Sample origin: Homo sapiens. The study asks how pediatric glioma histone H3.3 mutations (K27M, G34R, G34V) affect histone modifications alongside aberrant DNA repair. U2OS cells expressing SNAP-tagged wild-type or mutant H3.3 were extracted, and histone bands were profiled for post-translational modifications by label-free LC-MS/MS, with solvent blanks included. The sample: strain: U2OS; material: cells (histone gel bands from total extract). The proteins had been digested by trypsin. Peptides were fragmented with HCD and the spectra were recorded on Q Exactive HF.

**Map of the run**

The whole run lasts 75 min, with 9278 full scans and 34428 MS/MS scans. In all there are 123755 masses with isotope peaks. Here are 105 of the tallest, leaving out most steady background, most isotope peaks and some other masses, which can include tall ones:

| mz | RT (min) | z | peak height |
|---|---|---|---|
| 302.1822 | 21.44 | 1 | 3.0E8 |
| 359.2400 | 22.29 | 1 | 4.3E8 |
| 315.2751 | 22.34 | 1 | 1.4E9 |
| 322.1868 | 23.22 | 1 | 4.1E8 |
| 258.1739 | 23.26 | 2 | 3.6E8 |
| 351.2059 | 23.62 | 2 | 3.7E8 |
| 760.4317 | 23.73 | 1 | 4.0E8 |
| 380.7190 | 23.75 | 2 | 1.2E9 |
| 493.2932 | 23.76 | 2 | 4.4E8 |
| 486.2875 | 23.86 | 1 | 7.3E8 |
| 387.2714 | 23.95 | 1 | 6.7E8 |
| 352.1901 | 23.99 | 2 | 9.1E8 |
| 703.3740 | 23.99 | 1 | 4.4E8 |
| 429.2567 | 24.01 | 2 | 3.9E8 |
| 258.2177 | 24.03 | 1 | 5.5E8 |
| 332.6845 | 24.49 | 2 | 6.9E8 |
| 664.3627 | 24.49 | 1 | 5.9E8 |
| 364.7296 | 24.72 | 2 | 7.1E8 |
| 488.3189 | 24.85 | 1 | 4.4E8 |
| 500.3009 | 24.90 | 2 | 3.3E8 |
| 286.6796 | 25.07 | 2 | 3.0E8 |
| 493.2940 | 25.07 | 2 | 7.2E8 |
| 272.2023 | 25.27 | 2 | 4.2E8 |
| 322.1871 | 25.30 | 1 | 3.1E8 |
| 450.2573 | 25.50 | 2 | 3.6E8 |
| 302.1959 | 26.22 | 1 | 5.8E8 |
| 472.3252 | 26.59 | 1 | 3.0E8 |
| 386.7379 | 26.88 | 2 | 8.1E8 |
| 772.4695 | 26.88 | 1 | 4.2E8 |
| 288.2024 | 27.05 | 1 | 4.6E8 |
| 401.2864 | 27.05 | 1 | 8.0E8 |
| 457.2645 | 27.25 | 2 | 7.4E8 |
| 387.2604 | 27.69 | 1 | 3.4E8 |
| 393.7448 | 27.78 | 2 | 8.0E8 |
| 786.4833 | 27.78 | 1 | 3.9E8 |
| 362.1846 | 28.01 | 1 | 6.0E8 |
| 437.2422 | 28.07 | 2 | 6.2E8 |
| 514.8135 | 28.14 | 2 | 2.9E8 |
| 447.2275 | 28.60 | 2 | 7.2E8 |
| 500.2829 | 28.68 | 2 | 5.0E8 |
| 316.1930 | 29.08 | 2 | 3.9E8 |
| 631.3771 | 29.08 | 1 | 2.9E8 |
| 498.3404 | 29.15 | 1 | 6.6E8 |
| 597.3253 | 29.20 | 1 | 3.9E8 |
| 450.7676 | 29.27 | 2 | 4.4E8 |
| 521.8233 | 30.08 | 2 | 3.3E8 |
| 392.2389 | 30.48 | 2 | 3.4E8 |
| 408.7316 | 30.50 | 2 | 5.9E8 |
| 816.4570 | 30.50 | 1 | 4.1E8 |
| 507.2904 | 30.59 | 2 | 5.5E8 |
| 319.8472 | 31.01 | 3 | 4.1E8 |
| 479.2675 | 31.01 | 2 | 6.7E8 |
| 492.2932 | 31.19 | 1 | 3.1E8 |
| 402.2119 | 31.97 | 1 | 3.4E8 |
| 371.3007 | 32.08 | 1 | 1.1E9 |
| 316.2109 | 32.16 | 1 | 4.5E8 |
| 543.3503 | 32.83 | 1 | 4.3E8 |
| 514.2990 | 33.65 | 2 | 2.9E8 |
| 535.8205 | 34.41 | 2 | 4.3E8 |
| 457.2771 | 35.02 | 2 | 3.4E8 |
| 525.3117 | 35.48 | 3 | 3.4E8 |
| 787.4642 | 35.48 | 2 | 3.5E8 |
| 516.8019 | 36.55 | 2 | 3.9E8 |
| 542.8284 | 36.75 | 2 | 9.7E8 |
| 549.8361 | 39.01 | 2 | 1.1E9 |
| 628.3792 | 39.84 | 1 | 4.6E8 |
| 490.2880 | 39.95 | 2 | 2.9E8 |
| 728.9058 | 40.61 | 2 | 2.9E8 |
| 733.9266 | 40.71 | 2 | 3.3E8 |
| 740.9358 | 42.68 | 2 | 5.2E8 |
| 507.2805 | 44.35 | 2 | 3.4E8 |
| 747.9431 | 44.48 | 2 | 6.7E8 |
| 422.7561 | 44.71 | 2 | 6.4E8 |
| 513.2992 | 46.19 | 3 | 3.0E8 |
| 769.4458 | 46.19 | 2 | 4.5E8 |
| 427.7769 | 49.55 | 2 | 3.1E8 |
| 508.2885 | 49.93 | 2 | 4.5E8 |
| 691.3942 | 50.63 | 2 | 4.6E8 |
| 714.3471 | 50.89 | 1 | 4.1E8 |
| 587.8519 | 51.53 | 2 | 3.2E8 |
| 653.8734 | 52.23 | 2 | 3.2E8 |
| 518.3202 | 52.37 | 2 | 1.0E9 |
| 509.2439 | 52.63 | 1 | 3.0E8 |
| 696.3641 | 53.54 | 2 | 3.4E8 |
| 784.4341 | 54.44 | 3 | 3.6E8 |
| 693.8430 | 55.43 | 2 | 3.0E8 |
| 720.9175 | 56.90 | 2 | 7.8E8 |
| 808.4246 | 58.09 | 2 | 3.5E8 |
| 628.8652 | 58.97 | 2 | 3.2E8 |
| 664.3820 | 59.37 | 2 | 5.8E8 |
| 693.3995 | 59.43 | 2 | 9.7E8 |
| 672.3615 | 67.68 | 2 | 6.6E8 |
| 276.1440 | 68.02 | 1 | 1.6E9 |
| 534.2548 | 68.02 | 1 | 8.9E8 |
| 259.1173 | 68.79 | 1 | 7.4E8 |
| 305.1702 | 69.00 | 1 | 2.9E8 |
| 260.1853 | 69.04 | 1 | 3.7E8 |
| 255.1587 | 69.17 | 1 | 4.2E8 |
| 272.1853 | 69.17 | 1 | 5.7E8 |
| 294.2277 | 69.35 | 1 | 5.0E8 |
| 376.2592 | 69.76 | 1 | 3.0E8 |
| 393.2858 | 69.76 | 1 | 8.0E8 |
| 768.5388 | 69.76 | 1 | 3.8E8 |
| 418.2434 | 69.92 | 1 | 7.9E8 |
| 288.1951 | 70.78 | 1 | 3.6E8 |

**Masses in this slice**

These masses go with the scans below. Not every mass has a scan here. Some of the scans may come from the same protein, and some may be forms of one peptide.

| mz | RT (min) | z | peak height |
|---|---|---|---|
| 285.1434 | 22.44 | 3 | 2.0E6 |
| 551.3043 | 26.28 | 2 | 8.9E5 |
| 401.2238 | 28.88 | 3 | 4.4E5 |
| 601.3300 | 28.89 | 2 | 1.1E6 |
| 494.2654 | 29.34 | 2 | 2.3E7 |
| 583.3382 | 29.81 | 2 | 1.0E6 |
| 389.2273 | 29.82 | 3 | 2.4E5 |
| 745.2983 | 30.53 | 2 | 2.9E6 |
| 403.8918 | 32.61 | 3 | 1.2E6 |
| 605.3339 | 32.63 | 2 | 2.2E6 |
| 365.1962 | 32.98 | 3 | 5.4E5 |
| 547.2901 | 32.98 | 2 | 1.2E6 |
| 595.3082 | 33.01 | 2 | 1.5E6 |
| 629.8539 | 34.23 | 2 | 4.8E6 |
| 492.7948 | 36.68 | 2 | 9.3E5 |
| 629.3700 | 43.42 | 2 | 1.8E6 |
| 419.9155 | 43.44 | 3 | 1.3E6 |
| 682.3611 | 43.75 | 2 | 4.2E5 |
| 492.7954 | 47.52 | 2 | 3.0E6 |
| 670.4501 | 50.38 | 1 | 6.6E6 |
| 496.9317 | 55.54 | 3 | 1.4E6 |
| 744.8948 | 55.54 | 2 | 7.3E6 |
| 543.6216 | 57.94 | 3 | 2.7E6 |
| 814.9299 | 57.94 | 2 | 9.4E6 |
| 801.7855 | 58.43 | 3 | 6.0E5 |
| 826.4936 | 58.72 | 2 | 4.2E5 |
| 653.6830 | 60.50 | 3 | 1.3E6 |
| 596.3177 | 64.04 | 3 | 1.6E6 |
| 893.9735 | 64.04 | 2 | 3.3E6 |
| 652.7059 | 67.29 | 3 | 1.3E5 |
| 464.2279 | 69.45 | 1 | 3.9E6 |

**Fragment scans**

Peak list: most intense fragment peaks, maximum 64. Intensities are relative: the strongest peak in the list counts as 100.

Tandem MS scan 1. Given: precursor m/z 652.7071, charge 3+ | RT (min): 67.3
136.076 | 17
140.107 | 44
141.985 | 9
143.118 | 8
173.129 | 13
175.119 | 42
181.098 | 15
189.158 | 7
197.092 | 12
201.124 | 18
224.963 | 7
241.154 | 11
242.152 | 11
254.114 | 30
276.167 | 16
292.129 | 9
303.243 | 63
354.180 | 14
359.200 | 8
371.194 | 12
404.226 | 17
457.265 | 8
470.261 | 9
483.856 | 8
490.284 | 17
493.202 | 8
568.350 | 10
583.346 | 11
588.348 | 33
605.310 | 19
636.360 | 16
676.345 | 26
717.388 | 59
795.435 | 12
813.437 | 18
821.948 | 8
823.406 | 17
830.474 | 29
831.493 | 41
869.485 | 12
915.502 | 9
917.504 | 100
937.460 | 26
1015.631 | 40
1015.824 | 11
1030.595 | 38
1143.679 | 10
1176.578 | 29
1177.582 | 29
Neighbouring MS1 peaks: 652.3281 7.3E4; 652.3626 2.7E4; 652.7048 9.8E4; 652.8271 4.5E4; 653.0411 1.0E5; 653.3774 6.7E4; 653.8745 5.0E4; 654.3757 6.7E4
Suggested sequence: LQEVIETLLSLEK[+56.0262]QTR
ID confidence: probable, 90%
Fragment matches: {"173.129": "LS-28 internal", "175.119": "y1", "201.124": "LS internal", "242.152": "b2", "276.167": "y2", "359.200": "y5^2", "371.194": "b3", "404.226": "y3", "457.265": "IETL internal", "470.261": "b4", "583.346": "b5", "588.348": "y4", "717.388": "y5", "795.435": "b7-18", "813.437": "b7", "830.474": "y6", "917.504": "y7", "1030.595": "y8", "1143.679": "y9"}

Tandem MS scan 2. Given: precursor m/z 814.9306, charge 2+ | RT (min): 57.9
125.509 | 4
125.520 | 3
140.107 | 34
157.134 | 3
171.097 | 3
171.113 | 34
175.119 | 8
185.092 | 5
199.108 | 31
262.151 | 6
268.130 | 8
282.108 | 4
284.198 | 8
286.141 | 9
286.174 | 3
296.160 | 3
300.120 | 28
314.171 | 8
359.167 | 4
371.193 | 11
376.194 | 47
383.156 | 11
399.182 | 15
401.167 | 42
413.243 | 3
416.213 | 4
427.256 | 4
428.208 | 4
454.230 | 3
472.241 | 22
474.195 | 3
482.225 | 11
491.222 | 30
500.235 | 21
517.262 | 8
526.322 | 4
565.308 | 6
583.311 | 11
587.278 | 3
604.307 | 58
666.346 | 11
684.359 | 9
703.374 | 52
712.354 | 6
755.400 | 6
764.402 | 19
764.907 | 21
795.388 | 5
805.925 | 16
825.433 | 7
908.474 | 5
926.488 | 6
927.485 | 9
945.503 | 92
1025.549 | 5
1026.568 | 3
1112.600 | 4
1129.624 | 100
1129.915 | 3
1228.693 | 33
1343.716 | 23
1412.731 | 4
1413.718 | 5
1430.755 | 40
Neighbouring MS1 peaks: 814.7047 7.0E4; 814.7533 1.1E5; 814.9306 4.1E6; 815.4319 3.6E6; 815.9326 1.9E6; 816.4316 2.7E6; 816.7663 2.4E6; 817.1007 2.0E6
Suggested sequence: TPSDVK[+56.0262]ELVLDNSR
ID confidence: probable, 90%
Fragment matches: {"171.113": "a2", "175.119": "y1", "185.092": "PS internal", "199.108": "b2", "262.151": "y2", "268.130": "b3-18", "282.108": "PSD-18 internal", "284.198": "VK[+56.0262] internal", "286.141": "b3", "296.160": "K[+56.0262]E-18 internal", "300.120": "PSD internal", "314.171": "K[+56.0262]E internal", "359.167": "y3-17", "376.194": "y3", "383.156": "b4-18", "401.167": "b4", "413.243": "VK[+56.0262]E internal", "427.256": "K[+56.0262]EL internal", "472.241": "a5", "474.195": "y4-17", "482.225": "b5-18", "491.222": "y4", "500.235": "b5", "526.322": "VK[+56.0262]EL internal", "583.311": "PSDVK[+56.0262] internal", "587.278": "y5-17", "604.307": "y5", "666.346": "b6-18", "684.359": "b6", "703.374": "y6", "712.354": "PSDVK[+56.0262]E internal", "755.400": "y13-18^2", "764.402": "y13^2", "764.907": "y13^2 M+1", "795.388": "b7-18", "805.925": "precursor-18^2", "908.474": "b8-18", "926.488": "b8", "927.485": "y8-18", "945.503": "y8", "1025.549": "b9", "1112.600": "y9-17", "1129.624": "y9", "1228.693": "y10", "1343.716": "y11", "1412.731": "y12-18", "1413.718": "y12-17", "1430.755": "y12"}

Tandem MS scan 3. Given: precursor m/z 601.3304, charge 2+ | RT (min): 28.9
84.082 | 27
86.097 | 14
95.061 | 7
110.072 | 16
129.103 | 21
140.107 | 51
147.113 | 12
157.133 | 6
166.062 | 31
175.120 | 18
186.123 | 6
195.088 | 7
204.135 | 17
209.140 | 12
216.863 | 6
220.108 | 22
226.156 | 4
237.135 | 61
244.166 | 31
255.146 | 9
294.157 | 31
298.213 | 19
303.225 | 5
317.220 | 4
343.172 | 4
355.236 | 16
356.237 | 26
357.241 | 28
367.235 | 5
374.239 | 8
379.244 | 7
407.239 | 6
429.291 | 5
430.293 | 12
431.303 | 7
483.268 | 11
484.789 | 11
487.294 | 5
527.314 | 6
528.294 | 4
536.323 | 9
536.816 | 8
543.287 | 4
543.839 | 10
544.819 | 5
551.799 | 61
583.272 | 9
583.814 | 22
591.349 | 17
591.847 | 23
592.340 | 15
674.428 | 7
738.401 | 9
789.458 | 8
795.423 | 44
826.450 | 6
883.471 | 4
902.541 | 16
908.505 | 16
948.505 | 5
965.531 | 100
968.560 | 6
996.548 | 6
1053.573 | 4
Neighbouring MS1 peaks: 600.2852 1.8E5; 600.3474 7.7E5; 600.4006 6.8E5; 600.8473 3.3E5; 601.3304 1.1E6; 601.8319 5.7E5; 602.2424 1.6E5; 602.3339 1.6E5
Suggested sequence: VHGIGGGHK[+56.0262]QR
ID confidence: probable, 90%
Fragment matches: {"86.097": "L/I immonium", "110.072": "H immonium", "175.120": "y1", "195.088": "HG internal", "209.140": "a2", "237.135": "b2", "294.157": "b3", "379.244": "a4", "407.239": "b4", "483.268": "y9^2", "487.294": "y3", "543.287": "y10-17^2", "551.799": "y10^2", "738.401": "y6", "795.423": "y7", "908.505": "y8", "948.505": "y9-17", "965.531": "y9"}

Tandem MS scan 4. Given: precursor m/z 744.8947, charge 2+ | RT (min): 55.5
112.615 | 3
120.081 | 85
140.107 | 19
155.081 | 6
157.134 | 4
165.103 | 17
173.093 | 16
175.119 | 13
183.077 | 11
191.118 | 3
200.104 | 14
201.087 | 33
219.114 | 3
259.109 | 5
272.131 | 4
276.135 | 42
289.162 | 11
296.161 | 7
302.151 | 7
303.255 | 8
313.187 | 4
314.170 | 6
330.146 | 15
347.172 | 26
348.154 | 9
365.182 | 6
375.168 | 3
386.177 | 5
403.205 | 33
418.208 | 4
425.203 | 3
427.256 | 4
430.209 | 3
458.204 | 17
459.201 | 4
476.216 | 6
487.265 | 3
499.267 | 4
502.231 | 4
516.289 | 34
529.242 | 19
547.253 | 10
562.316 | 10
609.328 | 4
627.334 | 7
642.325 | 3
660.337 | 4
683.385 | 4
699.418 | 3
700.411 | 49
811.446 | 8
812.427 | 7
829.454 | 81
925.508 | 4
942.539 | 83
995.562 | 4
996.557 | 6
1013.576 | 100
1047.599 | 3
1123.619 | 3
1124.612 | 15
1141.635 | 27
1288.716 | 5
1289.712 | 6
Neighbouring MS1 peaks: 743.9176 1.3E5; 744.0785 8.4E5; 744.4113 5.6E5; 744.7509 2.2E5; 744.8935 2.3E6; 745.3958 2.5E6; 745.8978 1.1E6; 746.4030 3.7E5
Suggested sequence: EAFQALEK[+56.0262]LNNR
ID confidence: probable, 90%
Fragment matches: {"120.081": "F immonium", "173.093": "a2", "175.119": "y1", "183.077": "b2-18", "191.118": "AF-28 internal", "200.104": "QA internal", "201.087": "b2", "219.114": "AF internal", "276.135": "FQ internal", "289.162": "y2", "296.161": "EK[+56.0262]-18 internal", "313.187": "QAL internal", "314.170": "EK[+56.0262] internal", "330.146": "b3-18", "347.172": "AFQ internal", "348.154": "b3", "386.177": "y3-17", "403.205": "y3", "418.208": "AFQA internal", "427.256": "LEK[+56.0262] internal", "458.204": "b4-18", "476.216": "b4", "499.267": "y4-17", "516.289": "y4", "529.242": "b5-18", "547.253": "b5", "562.316": "y9-18^2", "642.325": "b6-18", "660.337": "b6", "683.385": "y5-17", "700.411": "y5", "811.446": "y6-18", "812.427": "y6-17", "829.454": "y6", "925.508": "y7-17", "942.539": "y7", "995.562": "y8-18", "996.557": "y8-17", "1013.576": "y8", "1123.619": "y9-18", "1124.612": "y9-17", "1141.635": "y9"}

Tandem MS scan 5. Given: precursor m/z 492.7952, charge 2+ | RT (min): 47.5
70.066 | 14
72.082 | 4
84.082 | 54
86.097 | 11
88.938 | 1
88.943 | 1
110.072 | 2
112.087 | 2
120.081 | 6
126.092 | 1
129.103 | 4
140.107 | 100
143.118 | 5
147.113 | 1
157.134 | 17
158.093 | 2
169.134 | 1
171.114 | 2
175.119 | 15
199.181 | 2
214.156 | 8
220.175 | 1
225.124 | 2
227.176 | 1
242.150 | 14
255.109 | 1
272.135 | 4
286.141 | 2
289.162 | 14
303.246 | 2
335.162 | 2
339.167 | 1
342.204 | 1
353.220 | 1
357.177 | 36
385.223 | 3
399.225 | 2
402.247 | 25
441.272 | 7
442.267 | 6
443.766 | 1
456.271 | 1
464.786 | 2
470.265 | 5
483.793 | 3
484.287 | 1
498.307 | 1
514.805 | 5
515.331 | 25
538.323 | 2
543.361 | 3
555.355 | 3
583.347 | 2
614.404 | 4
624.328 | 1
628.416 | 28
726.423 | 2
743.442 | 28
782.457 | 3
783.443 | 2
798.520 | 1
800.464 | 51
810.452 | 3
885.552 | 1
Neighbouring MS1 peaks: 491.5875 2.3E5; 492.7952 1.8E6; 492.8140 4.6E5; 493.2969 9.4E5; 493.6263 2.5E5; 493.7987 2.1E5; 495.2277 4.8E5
Suggested sequence: K[+56.0262]GDLLLNR
ID confidence: favoured, 75%
Not ruled out: [+56.0262]-KGDLLLNR (outside chance, 15%)
Same sequence; the site is what is uncertain.
Fragment matches for the leading candidate: {"86.097": "L/I immonium", "112.087": "R-17 immonium", "157.134": "a1", "158.093": "y1-17", "175.119": "y1", "199.181": "LL-28 internal", "214.156": "a2", "225.124": "b2-17", "227.176": "LL internal", "242.150": "b2", "272.135": "y2-17", "286.141": "GDL internal", "289.162": "y2", "339.167": "b3-18", "342.204": "DLL internal", "357.177": "b3", "385.223": "y3-17", "399.225": "GDLL internal", "402.247": "y3", "442.267": "a4", "470.265": "b4", "483.793": "precursor-18^2", "484.287": "precursor-17^2", "498.307": "y4-17", "515.331": "y4", "555.355": "a5", "583.347": "b5", "628.416": "y5", "743.442": "y6", "782.457": "y7-18", "783.443": "y7-17", "800.464": "y7"}

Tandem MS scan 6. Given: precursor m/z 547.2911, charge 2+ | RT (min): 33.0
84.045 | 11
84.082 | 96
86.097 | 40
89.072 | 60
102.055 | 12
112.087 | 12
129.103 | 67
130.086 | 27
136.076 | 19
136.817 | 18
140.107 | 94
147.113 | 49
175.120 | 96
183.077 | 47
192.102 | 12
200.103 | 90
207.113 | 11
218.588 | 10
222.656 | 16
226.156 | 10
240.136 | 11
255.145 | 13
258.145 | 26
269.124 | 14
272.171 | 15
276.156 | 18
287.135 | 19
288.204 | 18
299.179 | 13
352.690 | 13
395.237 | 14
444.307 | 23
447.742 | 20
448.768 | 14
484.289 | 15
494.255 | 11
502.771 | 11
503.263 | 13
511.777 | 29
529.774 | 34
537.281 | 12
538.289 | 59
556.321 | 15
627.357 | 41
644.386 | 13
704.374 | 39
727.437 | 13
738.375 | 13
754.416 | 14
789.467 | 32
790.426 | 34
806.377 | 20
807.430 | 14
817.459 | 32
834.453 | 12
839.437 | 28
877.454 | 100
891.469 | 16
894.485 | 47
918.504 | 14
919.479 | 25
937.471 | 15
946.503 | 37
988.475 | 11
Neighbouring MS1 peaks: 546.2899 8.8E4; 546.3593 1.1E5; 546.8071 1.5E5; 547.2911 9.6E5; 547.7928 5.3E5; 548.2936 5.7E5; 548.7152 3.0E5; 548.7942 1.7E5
Suggested sequence: AQSYAERLR
ID confidence: secure, 99%
Fragment matches: {"84.045": "E-18 immonium", "86.097": "L/I immonium", "102.055": "E immonium", "112.087": "R-17 immonium", "136.076": "Y immonium", "175.120": "y1", "183.077": "b2-17", "200.103": "b2", "269.124": "b3-18", "287.135": "b3", "288.204": "y2", "444.307": "y3", "447.742": "y7^2", "502.771": "y8-18^2", "503.263": "y8-17^2", "511.777": "y8^2", "538.289": "precursor-18^2", "556.321": "y4-17", "627.357": "y5-17", "644.386": "y5", "790.426": "y6-17", "806.377": "b7", "877.454": "y7-17", "891.469": "a8", "894.485": "y7", "919.479": "b8"}

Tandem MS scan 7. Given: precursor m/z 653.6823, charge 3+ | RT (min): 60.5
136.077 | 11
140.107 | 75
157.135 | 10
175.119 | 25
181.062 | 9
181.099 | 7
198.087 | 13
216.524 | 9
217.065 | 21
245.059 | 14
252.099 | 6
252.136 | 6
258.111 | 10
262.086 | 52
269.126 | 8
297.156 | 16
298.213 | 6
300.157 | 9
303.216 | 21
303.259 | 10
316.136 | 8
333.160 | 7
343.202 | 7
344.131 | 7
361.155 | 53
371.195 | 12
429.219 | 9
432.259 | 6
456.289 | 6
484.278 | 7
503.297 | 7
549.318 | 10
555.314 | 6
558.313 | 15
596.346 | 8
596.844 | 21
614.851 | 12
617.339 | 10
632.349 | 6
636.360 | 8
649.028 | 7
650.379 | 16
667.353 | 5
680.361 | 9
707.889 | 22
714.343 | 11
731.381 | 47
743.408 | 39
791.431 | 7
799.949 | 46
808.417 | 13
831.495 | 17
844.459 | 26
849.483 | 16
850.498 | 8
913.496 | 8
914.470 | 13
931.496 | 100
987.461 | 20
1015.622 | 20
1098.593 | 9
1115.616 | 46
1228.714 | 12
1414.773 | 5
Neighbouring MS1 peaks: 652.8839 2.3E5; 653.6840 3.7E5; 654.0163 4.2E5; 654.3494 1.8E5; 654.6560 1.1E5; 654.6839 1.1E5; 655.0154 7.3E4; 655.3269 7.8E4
Suggested sequence: M[+15.9949]NVLADALK[+56.0262]SINNAEKR
ID confidence: probable, 90%
Fragment matches: {"175.119": "y1", "198.087": "b2-64", "245.059": "b2-17", "258.111": "ADA internal", "262.086": "b2", "297.156": "b3-64", "298.213": "LK[+56.0262] internal", "300.157": "LAD internal", "303.216": "y2", "333.160": "a3", "344.131": "b3-17", "361.155": "b3", "371.195": "LADA internal", "432.259": "y3", "484.278": "DALK[+56.0262] internal", "503.297": "y4", "558.313": "y9^2", "614.851": "y10^2", "617.339": "y5", "632.349": "precursor-64^3", "650.379": "y11^2", "707.889": "y12^2", "731.381": "y6", "743.408": "y13^2", "791.431": "y14-17^2", "799.949": "y14^2", "844.459": "y7", "849.483": "y15^2", "913.496": "y8-18", "914.470": "y8-17", "931.496": "y8", "1098.593": "y9-17", "1115.616": "y9", "1228.714": "y10", "1414.773": "y12"}

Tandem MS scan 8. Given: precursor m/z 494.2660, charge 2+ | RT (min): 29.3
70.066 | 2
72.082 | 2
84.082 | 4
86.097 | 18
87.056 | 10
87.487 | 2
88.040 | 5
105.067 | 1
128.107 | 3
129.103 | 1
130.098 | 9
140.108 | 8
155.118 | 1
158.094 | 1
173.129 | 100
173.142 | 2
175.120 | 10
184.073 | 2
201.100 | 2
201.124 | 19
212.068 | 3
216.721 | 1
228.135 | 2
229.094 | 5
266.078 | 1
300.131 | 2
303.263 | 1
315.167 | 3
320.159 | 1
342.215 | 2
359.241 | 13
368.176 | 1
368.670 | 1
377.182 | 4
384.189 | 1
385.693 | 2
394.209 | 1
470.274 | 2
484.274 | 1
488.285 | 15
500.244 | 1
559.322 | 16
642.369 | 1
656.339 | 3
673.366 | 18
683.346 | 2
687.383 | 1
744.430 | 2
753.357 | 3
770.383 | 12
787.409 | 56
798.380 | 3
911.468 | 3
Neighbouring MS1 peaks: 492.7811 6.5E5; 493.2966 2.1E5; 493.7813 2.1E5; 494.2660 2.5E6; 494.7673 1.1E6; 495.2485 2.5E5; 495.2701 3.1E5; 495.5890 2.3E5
Suggested sequence: SINNAEK[+56.0262]R
ID confidence: probable, 90%
Fragment matches: {"86.097": "L/I immonium", "87.056": "N immonium", "158.094": "y1-17", "173.129": "a2", "175.120": "y1", "201.100": "NN-28 internal", "201.124": "b2", "228.135": "IN internal", "229.094": "NN internal", "300.131": "NNA internal", "315.167": "b3", "342.215": "y2-17", "359.241": "y2", "385.693": "y6-17^2", "394.209": "y6^2", "470.274": "y3-18", "488.285": "y3", "500.244": "b5", "559.322": "y4", "656.339": "y5-17", "673.366": "y5", "770.383": "y6-17", "787.409": "y6"}

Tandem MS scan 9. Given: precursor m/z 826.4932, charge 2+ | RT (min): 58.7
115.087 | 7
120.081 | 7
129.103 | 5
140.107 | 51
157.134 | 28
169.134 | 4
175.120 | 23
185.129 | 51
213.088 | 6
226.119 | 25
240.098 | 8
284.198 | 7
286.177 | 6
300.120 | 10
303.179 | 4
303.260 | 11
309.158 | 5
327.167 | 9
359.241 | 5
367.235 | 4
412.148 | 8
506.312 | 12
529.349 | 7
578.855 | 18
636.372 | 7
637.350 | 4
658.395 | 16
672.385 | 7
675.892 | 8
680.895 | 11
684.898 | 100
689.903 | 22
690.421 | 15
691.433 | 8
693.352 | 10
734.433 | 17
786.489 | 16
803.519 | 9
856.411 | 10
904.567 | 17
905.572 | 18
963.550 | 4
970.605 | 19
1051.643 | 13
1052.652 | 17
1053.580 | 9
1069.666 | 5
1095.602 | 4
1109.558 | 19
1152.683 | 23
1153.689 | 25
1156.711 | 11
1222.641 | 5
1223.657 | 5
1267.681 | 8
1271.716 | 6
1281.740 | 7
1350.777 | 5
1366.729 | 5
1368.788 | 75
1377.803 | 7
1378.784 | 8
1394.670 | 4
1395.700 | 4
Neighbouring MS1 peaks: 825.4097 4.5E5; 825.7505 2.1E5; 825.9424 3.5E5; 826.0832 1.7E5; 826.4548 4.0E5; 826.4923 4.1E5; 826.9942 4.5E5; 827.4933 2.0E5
Suggested sequence: ALVPDSVK[+56.0262]KELLQR
ID confidence: probable, 90%
Fragment matches: {"157.134": "a2", "175.120": "y1", "185.129": "b2", "213.088": "PD internal", "284.198": "b3", "300.120": "PDS internal", "303.179": "y2", "529.349": "y4", "578.855": "y9^2", "636.372": "y10^2", "658.395": "y5", "675.892": "y11-18^2", "684.898": "y11^2", "734.433": "y12^2", "786.489": "y6", "970.605": "y7", "1052.652": "y8-17", "1069.666": "y8", "1156.711": "y9", "1350.777": "y11-18", "1368.788": "y11"}

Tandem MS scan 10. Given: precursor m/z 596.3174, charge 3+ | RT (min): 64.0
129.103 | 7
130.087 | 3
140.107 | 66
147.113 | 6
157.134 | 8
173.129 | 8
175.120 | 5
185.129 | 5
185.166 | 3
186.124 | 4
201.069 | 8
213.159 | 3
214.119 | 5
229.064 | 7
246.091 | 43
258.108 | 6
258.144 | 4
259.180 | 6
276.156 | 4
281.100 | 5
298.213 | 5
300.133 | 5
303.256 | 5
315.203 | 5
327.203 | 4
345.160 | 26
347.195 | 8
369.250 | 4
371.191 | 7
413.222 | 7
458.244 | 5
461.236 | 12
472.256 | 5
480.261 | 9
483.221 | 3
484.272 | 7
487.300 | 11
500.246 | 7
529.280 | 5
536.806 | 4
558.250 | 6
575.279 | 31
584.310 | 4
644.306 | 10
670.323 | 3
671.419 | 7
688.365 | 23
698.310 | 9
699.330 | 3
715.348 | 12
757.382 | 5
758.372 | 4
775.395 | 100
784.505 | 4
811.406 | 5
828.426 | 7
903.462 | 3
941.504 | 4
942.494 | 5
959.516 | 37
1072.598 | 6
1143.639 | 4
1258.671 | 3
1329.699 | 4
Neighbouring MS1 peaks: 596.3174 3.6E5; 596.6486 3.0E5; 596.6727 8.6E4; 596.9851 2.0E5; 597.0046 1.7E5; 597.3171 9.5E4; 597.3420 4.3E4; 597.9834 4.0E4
Suggested sequence: MNVLADALK[+56.0262]SINNAEK
ID confidence: probable, 90%
Fragment matches: {"129.103": "y1-18", "130.087": "y1-17", "147.113": "y1", "157.134": "LA-28 internal", "185.129": "LA internal", "185.166": "VL-28 internal", "186.124": "NV-28 internal", "213.159": "VL internal", "214.119": "NV internal", "229.064": "b2-17", "246.091": "b2", "258.108": "ADA internal", "258.144": "y2-18", "276.156": "y2", "298.213": "LK[+56.0262] internal", "300.133": "NNA internal", "327.203": "NVL internal", "345.160": "b3", "347.195": "y3", "369.250": "ALK[+56.0262] internal", "371.191": "LADA internal", "458.244": "b4", "461.236": "y4", "480.261": "y8^2", "529.280": "b5", "536.806": "y9^2", "558.250": "y5-17", "575.279": "y5", "644.306": "b6", "688.365": "y6", "715.348": "b7", "757.382": "y7-18", "758.372": "y7-17", "775.395": "y7", "811.406": "b8-17", "828.426": "b8", "941.504": "y8-18", "942.494": "y8-17", "959.516": "y8", "1072.598": "y9", "1143.639": "y10", "1258.671": "y11", "1329.699": "y12"}

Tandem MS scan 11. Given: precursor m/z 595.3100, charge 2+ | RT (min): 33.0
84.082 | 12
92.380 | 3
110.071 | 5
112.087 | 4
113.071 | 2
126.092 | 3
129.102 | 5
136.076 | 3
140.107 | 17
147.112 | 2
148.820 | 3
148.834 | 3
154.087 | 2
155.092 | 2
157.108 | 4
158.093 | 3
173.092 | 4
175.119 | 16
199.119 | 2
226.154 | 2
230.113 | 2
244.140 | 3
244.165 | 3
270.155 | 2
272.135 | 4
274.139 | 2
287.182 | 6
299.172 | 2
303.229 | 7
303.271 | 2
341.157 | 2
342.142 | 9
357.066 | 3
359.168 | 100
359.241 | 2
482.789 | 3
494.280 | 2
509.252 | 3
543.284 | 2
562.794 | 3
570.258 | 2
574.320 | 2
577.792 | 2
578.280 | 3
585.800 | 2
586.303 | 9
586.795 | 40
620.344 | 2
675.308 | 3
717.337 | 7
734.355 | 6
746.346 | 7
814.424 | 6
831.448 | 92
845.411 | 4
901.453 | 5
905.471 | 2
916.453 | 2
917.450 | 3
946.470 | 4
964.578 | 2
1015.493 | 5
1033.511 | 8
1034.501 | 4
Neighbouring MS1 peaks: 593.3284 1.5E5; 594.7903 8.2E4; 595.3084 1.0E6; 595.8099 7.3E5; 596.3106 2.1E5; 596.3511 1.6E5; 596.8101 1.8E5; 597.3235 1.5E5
Suggested sequence: RSDPNFK[+56.0262]NR
ID confidence: probable, 90%
Fragment matches: {"112.087": "R-17 immonium", "157.108": "y1-18", "158.093": "y1-17", "175.119": "y1", "244.140": "b2", "272.135": "y2-17", "299.172": "K[+56.0262]N internal", "341.157": "b3-18", "342.142": "b3-17", "359.168": "b3", "570.258": "b5", "586.303": "precursor-18^2", "586.795": "precursor-17^2", "620.344": "y4", "717.337": "b6", "814.424": "y6-17", "831.448": "y6", "901.453": "b7", "946.470": "y7", "1015.493": "b8", "1033.511": "y8"}

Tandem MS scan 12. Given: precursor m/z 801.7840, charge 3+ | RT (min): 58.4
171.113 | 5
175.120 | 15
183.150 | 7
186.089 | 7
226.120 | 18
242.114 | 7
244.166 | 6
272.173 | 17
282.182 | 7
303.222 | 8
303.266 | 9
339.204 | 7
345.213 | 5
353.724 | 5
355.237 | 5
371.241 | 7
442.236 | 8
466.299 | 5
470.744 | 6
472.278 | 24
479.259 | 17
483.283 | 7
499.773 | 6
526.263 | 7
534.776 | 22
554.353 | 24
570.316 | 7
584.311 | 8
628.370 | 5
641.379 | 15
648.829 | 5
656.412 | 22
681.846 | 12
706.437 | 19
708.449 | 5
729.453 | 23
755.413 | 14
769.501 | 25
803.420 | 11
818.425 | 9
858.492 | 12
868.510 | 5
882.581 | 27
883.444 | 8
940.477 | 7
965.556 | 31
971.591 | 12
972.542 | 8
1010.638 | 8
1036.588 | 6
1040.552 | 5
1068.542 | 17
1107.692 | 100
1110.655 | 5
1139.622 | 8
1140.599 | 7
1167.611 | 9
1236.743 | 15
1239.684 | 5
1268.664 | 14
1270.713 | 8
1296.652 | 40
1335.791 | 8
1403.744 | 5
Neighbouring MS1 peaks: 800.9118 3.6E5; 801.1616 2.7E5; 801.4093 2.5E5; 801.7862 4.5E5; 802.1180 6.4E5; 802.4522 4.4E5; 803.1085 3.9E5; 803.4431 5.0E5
Suggested sequence: MK[+56.0262]RPWQGQVEPQLLK[+56.0262]TVPR
ID confidence: probable, 90%
Fragment matches: {"175.120": "y1", "186.089": "QG internal", "226.120": "PQ internal", "272.173": "y2", "339.204": "PQL internal", "355.237": "QLL internal", "371.241": "y3", "442.236": "b6^2", "470.744": "b7^2", "472.278": "b3", "526.263": "b8-17^2", "534.776": "b8^2", "554.353": "y9^2", "584.311": "b9^2", "648.829": "b10^2", "656.412": "y5", "755.413": "b5", "769.501": "y6", "882.581": "y7", "940.477": "b7", "1010.638": "y8", "1040.552": "a8", "1068.542": "b8", "1107.692": "y9", "1139.622": "a9", "1167.611": "b9", "1236.743": "y10", "1268.664": "a10", "1296.652": "b10", "1335.791": "y11"}

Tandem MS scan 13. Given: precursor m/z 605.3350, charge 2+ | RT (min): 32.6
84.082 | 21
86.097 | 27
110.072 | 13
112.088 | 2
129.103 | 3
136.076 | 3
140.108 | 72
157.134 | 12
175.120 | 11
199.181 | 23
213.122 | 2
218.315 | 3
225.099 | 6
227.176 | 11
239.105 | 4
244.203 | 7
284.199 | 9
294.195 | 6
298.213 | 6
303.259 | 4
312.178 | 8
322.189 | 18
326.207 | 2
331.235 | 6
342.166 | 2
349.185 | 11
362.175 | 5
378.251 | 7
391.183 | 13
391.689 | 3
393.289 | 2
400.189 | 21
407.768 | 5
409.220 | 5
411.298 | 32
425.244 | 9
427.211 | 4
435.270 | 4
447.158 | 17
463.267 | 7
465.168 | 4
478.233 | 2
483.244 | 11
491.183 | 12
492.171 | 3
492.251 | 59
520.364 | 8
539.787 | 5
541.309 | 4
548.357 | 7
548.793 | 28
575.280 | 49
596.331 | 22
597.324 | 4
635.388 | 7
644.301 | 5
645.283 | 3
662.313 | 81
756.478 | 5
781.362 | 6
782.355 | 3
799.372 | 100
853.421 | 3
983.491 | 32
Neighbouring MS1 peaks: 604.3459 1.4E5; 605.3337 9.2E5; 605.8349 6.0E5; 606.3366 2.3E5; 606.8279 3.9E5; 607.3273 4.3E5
Suggested sequence: ILK[+56.0262]HSPESSR
ID confidence: probable, 90%
Fragment matches: {"86.097": "L/I immonium", "110.072": "H immonium", "112.088": "R-17 immonium", "175.120": "y1", "199.181": "a2", "225.099": "HS internal", "227.176": "b2", "294.195": "K[+56.0262]H-28 internal", "298.213": "LK[+56.0262] internal", "322.189": "K[+56.0262]H internal", "349.185": "y3", "391.183": "y7-18^2", "393.289": "b3-18", "400.189": "y7^2", "409.220": "K[+56.0262]HS internal", "411.298": "b3", "435.270": "LK[+56.0262]H internal", "483.244": "y8-18^2", "492.251": "y8^2", "520.364": "a4", "539.787": "y9-18^2", "548.357": "b4", "548.793": "y9^2", "575.280": "y5", "596.331": "precursor-18^2", "635.388": "b5", "644.301": "y6-18", "645.283": "y6-17", "662.313": "y6", "781.362": "y7-18", "799.372": "y7", "983.491": "y8"}

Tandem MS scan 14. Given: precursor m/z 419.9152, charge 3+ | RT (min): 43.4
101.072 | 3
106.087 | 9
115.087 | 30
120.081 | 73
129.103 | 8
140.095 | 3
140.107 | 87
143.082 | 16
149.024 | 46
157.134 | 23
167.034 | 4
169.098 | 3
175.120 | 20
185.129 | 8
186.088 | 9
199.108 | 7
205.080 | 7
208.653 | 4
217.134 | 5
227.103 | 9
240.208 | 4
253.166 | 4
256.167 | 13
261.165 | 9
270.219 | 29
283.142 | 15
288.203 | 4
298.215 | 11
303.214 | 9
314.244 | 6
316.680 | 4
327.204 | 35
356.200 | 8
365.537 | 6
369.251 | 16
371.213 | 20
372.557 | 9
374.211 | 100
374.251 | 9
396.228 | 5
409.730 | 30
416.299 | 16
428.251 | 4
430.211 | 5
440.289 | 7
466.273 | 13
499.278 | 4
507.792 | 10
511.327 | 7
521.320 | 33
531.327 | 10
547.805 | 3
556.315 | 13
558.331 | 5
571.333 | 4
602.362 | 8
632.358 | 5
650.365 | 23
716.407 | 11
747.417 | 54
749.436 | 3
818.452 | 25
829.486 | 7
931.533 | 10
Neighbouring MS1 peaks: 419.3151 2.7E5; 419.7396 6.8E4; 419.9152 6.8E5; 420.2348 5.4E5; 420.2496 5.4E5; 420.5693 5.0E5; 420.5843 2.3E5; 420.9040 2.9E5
Suggested sequence: AAK[+56.0262]LAPEFAKR
ID confidence: probable, 90%
Fragment matches: {"115.087": "a2", "120.081": "F immonium", "143.082": "b2", "157.134": "LA-28 internal", "169.098": "AP internal", "175.120": "y1", "185.129": "LA internal", "199.108": "PE-28 internal", "227.103": "PE internal", "256.167": "b5^2", "261.165": "y4^2", "270.219": "K[+56.0262]L-28 internal", "298.215": "K[+56.0262]L internal", "303.214": "y2", "316.680": "y5-18^2", "327.204": "b3", "369.251": "AK[+56.0262]L internal", "372.557": "y9^3", "374.211": "y6^2", "374.251": "y3", "409.730": "y7^2", "440.289": "b4", "466.273": "y8^2", "511.327": "b5", "521.320": "y4", "558.331": "y9^2", "632.358": "y5-18", "650.365": "y5", "747.417": "y6", "818.452": "y7", "931.533": "y8"}

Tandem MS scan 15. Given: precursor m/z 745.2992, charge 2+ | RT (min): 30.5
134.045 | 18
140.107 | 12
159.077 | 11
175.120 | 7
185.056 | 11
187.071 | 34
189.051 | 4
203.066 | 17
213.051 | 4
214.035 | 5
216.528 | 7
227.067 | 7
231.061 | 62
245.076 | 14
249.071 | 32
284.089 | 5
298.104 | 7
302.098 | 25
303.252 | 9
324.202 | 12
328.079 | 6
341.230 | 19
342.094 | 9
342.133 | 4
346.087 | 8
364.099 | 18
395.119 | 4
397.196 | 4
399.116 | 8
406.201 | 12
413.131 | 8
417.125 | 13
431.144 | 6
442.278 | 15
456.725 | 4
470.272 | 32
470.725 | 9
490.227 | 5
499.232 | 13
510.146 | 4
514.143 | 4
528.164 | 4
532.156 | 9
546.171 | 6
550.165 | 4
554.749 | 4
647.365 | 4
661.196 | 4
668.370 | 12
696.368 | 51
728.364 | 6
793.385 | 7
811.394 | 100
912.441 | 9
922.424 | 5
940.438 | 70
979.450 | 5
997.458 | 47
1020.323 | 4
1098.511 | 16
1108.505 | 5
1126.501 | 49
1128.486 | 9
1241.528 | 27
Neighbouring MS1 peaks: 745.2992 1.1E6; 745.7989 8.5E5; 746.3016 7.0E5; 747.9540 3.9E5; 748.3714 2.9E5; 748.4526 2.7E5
Suggested sequence: [+56.0262]-KREPEDEGEDDD
ID confidence: favoured, 80%
Not ruled out: K[+56.0262]REPEDEGEDDD (outside chance, 10%)
Same sequence; the site is what is uncertain.
Fragment matches for the leading candidate: {"134.045": "y1", "159.077": "EG-28 internal", "187.071": "EG internal", "227.067": "ED-18 internal", "231.061": "y2-18", "245.076": "ED internal", "249.071": "y2", "284.089": "DEG-18 internal", "302.098": "DEG internal", "324.202": "b2-17", "341.230": "b2", "346.087": "y3-18", "364.099": "y3", "397.196": "b6-18^2", "406.201": "b6^2", "417.125": "GEDD internal", "442.278": "a3", "470.272": "b3", "470.725": "b7^2", "490.227": "b8-18^2", "499.232": "b8^2", "532.156": "y5-18", "550.165": "y5", "554.749": "b9-18^2", "661.196": "y6-18", "668.370": "a5", "696.368": "b5", "793.385": "b6-18", "811.394": "b6", "912.441": "a7", "922.424": "b7-18", "940.438": "b7", "979.450": "b8-18", "997.458": "b8", "1020.323": "y9", "1098.511": "a9", "1126.501": "b9", "1241.528": "b10"}

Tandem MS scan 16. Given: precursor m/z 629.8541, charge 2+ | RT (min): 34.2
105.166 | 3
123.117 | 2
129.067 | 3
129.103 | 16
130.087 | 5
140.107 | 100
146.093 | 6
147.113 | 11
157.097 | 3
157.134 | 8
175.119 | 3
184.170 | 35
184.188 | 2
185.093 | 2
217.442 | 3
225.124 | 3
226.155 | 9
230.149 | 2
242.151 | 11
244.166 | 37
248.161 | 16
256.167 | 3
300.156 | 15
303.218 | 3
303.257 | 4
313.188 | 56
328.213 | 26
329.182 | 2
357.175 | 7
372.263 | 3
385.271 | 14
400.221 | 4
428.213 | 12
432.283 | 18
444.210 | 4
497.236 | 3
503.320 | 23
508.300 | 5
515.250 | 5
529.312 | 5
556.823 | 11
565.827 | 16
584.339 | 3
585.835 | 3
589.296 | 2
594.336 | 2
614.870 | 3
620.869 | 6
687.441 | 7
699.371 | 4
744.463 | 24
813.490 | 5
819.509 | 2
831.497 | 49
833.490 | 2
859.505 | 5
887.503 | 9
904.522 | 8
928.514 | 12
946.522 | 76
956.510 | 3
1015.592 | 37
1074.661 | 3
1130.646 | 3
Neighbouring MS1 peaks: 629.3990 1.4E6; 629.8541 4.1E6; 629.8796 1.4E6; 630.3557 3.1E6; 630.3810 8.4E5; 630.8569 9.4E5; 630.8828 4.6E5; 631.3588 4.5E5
Suggested sequence: K[+56.0262]AGDITNK[+56.0262]ATK
ID confidence: probable, 90%
Fragment matches: {"129.103": "y1-18", "130.087": "y1-17", "147.113": "y1", "157.134": "a1", "230.149": "y2-18", "248.161": "y2", "256.167": "b2", "313.188": "b3", "329.182": "ITN internal", "357.175": "AGDI internal", "400.221": "a4", "428.213": "b4", "444.210": "DITN internal", "503.320": "y4", "813.490": "y7-18", "831.497": "y7", "928.514": "y8-18", "946.522": "y8"}

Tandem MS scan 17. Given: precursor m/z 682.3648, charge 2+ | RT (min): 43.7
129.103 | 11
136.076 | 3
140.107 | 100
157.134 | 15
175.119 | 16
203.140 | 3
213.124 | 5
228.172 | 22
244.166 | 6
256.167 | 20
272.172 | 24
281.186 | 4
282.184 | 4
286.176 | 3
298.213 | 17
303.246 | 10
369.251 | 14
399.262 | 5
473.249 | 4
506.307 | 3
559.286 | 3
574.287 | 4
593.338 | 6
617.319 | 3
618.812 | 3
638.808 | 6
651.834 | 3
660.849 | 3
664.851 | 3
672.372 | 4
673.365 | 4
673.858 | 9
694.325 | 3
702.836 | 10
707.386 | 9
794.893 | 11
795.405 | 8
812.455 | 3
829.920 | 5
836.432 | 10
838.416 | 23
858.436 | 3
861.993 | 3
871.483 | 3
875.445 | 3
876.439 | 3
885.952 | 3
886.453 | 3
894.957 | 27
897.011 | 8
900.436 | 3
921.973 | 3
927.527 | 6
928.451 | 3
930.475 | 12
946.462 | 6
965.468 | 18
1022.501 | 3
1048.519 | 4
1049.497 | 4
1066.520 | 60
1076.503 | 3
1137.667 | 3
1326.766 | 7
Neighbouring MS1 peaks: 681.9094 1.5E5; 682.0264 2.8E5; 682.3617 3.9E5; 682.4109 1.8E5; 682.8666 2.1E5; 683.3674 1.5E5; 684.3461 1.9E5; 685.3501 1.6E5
Suggested sequence: LK[+56.0262]TEENSFK[+56.0262]R
ID confidence: probable, 90%
Fragment matches: {"175.119": "y1", "281.186": "b2-17", "298.213": "b2", "399.262": "b3", "506.307": "y3", "593.338": "y4", "617.319": "y9-17^2", "673.365": "precursor-18^2", "673.858": "precursor-17^2", "707.386": "y5", "836.432": "y6", "858.436": "b7", "965.468": "y7", "1048.519": "y8-18", "1049.497": "y8-17", "1066.520": "y8"}

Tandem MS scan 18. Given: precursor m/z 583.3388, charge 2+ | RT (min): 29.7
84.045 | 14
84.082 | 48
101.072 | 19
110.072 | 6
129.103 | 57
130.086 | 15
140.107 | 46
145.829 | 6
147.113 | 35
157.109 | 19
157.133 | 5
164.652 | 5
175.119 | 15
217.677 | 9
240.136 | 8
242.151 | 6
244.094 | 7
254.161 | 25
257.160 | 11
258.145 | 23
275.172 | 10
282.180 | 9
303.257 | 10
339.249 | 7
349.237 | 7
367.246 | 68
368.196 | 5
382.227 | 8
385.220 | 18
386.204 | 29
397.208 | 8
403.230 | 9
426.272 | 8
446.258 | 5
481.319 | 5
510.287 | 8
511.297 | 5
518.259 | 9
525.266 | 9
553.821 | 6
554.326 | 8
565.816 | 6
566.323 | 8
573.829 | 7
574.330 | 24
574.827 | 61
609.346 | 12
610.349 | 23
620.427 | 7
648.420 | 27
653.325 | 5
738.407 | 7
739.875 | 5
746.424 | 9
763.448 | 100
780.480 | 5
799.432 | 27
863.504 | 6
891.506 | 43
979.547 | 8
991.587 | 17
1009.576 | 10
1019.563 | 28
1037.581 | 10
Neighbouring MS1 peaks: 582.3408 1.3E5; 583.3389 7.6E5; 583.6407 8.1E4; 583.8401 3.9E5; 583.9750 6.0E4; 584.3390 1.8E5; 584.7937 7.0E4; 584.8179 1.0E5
Suggested sequence: RPLPK[+56.0262]DQQK
ID confidence: probable, 90%
Fragment matches: {"84.045": "Q-17 immonium", "84.082": "K-17 immonium", "101.072": "Q immonium", "129.103": "y1-18", "130.086": "y1-17", "147.113": "y1", "244.094": "DQ internal", "254.161": "b2", "257.160": "y2-18", "258.145": "y2-17", "275.172": "y2", "282.180": "PK[+56.0262] internal", "339.249": "a3", "349.237": "b3-18", "367.246": "b3", "382.227": "b6^2", "385.220": "y3-18", "386.204": "y3-17", "397.208": "PK[+56.0262]D internal", "403.230": "y3", "446.258": "b7^2", "510.287": "b8^2", "518.259": "y4", "525.266": "PK[+56.0262]DQ internal", "574.330": "precursor-18^2", "574.827": "precursor-17^2", "620.427": "a5", "648.420": "b5", "653.325": "PK[+56.0262]DQQ internal", "746.424": "b6-17", "763.448": "b6", "799.432": "y6", "891.506": "b7", "1009.576": "y8", "1019.563": "b8"}

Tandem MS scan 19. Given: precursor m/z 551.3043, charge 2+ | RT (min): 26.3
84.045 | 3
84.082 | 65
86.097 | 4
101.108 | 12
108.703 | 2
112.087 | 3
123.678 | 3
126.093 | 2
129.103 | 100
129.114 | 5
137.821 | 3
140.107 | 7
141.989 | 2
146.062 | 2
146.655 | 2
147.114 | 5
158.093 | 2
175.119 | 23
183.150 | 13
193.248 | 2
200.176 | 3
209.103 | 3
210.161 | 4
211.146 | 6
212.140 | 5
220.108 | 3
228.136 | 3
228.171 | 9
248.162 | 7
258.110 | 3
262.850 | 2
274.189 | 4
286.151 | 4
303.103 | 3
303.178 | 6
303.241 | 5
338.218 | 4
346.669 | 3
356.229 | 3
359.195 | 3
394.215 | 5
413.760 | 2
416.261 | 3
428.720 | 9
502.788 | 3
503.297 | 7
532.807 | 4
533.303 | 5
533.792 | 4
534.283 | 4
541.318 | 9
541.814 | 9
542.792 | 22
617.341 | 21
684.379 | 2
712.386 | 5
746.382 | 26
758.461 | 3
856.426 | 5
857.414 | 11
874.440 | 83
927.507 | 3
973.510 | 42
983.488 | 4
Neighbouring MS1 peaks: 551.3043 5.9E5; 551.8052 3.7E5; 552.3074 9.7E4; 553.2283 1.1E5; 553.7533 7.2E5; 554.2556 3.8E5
Suggested sequence: KVQENSIQR
ID confidence: secure, 99%
Fragment matches: {"84.045": "E-18 immonium", "84.082": "K-17 immonium", "86.097": "L/I immonium", "101.108": "a1", "112.087": "R-17 immonium", "129.114": "R immonium", "158.093": "y1-17", "175.119": "y1", "200.176": "a2", "210.161": "b2-18", "211.146": "b2-17", "228.136": "VQ internal", "228.171": "b2", "258.110": "QE internal", "286.151": "y2-17", "303.178": "y2", "338.218": "b3-18", "356.229": "b3", "416.261": "y3", "428.720": "y7-18^2", "503.297": "y4", "542.792": "precursor-17^2", "617.341": "y5", "746.382": "y6", "856.426": "y7-18", "857.414": "y7-17", "874.440": "y7", "927.507": "b8", "973.510": "y8"}

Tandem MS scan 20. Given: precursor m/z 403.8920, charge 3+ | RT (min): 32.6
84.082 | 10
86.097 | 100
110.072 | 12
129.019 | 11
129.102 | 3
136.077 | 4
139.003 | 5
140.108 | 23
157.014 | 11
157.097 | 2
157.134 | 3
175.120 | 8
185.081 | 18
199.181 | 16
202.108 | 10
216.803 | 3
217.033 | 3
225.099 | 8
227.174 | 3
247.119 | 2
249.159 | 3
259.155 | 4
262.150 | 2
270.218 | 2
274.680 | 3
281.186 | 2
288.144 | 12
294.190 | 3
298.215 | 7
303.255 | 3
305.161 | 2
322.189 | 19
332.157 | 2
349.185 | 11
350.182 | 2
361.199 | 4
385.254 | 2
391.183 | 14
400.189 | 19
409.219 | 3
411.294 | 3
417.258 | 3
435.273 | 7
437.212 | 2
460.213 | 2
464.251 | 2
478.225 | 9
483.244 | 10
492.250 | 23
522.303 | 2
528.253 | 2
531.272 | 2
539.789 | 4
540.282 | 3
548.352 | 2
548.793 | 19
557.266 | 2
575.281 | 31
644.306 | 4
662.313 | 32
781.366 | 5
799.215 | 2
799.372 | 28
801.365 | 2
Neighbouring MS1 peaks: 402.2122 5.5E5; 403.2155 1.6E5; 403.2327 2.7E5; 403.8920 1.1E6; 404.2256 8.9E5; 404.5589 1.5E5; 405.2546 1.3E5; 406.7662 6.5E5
The same neutral mass as scan 13, at another charge and at about the same time. The peaks in common include that scan's y1, y3, y5, y6, y7, y7^2, y8^2 and y9^2.
Suggested sequence: ILK[+56.0262]HSPESSR
ID confidence: probable, 90%
Fragment matches: {"86.097": "L/I immonium", "110.072": "H immonium", "175.120": "y1", "199.181": "a2", "225.099": "HS internal", "227.174": "b2", "262.150": "y2", "270.218": "LK[+56.0262]-28 internal", "274.680": "b4^2", "288.144": "y5^2", "294.190": "K[+56.0262]H-28 internal", "298.215": "LK[+56.0262] internal", "322.189": "K[+56.0262]H internal", "332.157": "y3-17", "349.185": "y3", "391.183": "y7-18^2", "400.189": "y7^2", "409.219": "K[+56.0262]HS internal", "411.294": "b3", "435.273": "LK[+56.0262]H internal", "460.213": "y4-18", "478.225": "y4", "483.244": "y8-18^2", "492.250": "y8^2", "522.303": "LK[+56.0262]HS internal", "539.789": "y9-18^2", "540.282": "y9-17^2", "548.352": "b4", "548.793": "y9^2", "557.266": "y5-18", "575.281": "y5", "644.306": "y6-18", "662.313": "y6", "781.366": "y7-18", "799.372": "y7"}

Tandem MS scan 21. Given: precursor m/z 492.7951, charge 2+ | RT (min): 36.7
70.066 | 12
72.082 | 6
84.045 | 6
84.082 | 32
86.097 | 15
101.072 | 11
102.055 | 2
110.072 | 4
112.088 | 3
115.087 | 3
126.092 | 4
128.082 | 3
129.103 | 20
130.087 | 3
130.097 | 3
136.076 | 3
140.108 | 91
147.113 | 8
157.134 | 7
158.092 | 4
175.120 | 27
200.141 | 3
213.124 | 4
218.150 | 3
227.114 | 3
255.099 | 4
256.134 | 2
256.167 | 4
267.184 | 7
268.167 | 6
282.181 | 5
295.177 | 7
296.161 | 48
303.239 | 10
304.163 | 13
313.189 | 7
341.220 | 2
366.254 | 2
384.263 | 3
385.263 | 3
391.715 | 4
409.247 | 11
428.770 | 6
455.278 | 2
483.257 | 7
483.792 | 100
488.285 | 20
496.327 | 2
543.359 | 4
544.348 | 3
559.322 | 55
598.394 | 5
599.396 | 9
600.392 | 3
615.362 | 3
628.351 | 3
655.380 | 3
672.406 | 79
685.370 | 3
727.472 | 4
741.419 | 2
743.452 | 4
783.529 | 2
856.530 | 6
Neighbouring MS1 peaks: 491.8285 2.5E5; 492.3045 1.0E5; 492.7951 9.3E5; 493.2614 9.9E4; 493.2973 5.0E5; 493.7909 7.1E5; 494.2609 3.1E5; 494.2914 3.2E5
Suggested sequence: QK[+56.0262]LAK[+56.0262]ER
ID confidence: probable, 90%
Fragment matches: {"84.045": "E-18 immonium", "86.097": "L/I immonium", "101.072": "a1", "102.055": "E immonium", "112.088": "R-17 immonium", "158.092": "y1-17", "175.120": "y1", "256.167": "AK[+56.0262] internal", "295.177": "b2-18", "296.161": "b2-17", "304.163": "y2", "313.189": "b2", "341.220": "b5^2", "409.247": "b3-17", "428.770": "y6^2", "483.792": "precursor-18^2", "488.285": "y3", "559.322": "y4", "655.380": "y5-17", "672.406": "y5", "856.530": "y6"}

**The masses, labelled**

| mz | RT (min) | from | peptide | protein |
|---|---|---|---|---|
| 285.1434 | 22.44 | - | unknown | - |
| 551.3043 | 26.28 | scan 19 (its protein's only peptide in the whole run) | KVQENSIQR | METTL2A (or a close relative) (rests on one peptide) |
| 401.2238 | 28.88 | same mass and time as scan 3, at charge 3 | VHGIGGGHK[+56.0262]QR | MRPL2 |
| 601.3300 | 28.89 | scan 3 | VHGIGGGHK[+56.0262]QR | MRPL2 |
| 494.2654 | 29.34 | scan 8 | SINNAEK[+56.0262]R | RPS15A |
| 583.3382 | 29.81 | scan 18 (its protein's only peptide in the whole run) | RPLPK[+56.0262]DQQK | CKS2 (rests on one peptide) |
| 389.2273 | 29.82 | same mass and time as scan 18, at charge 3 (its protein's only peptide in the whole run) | RPLPK[+56.0262]DQQK | CKS2 (rests on one peptide) |
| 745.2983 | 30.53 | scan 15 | [+56.0262]-KREPEDEGEDDD (site uncertain) | ANP32A |
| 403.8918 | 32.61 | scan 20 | ILK[+56.0262]HSPESSR | GLIPR2 |
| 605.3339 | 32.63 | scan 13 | ILK[+56.0262]HSPESSR | GLIPR2 |
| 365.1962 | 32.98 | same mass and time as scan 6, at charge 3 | AQSYAERLR | PRPSAP1 |
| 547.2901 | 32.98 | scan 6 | AQSYAERLR | PRPSAP1 |
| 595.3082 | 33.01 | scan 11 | RSDPNFK[+56.0262]NR | TOMM20 |
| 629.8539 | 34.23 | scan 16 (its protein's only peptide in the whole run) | K[+56.0262]AGDITNK[+56.0262]ATK | IBSP (rests on one peptide) |
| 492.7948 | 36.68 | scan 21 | QK[+56.0262]LAK[+56.0262]ER | TOMM20 |
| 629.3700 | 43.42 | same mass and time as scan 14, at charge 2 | AAK[+56.0262]LAPEFAKR | PRDX6 |
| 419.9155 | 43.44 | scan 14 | AAK[+56.0262]LAPEFAKR | PRDX6 |
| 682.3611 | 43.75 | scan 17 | LK[+56.0262]TEENSFK[+56.0262]R | NUF2 |
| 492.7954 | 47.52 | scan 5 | K[+56.0262]GDLLLNR (site uncertain) | PSMD6 |
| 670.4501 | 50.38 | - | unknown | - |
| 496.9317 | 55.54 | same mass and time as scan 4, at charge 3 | EAFQALEK[+56.0262]LNNR | TWF1 |
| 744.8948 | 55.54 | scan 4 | EAFQALEK[+56.0262]LNNR | TWF1 |
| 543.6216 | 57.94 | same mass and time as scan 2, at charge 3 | TPSDVK[+56.0262]ELVLDNSR | ANP32A |
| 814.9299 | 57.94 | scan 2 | TPSDVK[+56.0262]ELVLDNSR | ANP32A |
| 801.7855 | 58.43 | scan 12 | MK[+56.0262]RPWQGQVEPQLLK[+56.0262]TVPR | GALT |
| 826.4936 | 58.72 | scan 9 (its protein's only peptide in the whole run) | ALVPDSVK[+56.0262]KELLQR | ENY2 (rests on one peptide) |
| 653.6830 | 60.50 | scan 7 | M[+15.9949]NVLADALK[+56.0262]SINNAEKR | RPS15A |
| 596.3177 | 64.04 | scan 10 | MNVLADALK[+56.0262]SINNAEK | RPS15A |
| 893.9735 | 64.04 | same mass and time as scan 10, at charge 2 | MNVLADALK[+56.0262]SINNAEK | RPS15A |
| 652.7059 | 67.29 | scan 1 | LQEVIETLLSLEK[+56.0262]QTR | PSMD12 |
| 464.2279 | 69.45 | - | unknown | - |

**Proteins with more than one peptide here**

- Scans 2 and 15: 2 peptides of Acidic leucine-rich nuclear phosphoprotein 32 family member A (ANP32A, P39687). These scans cover residues 15-28 and 238-249 of its 249 residues.
- Scans 7, 8 and 10: 3 peptides of Small ribosomal subunit protein uS8 (RPS15A, P62244). These scans cover residues 4-20 of its 130 residues.
- Scans 11 and 21: 2 peptides of Mitochondrial import receptor subunit TOM20 homolog (TOMM20, Q15388). These scans cover residues 29-37 and 45-51 of its 145 residues.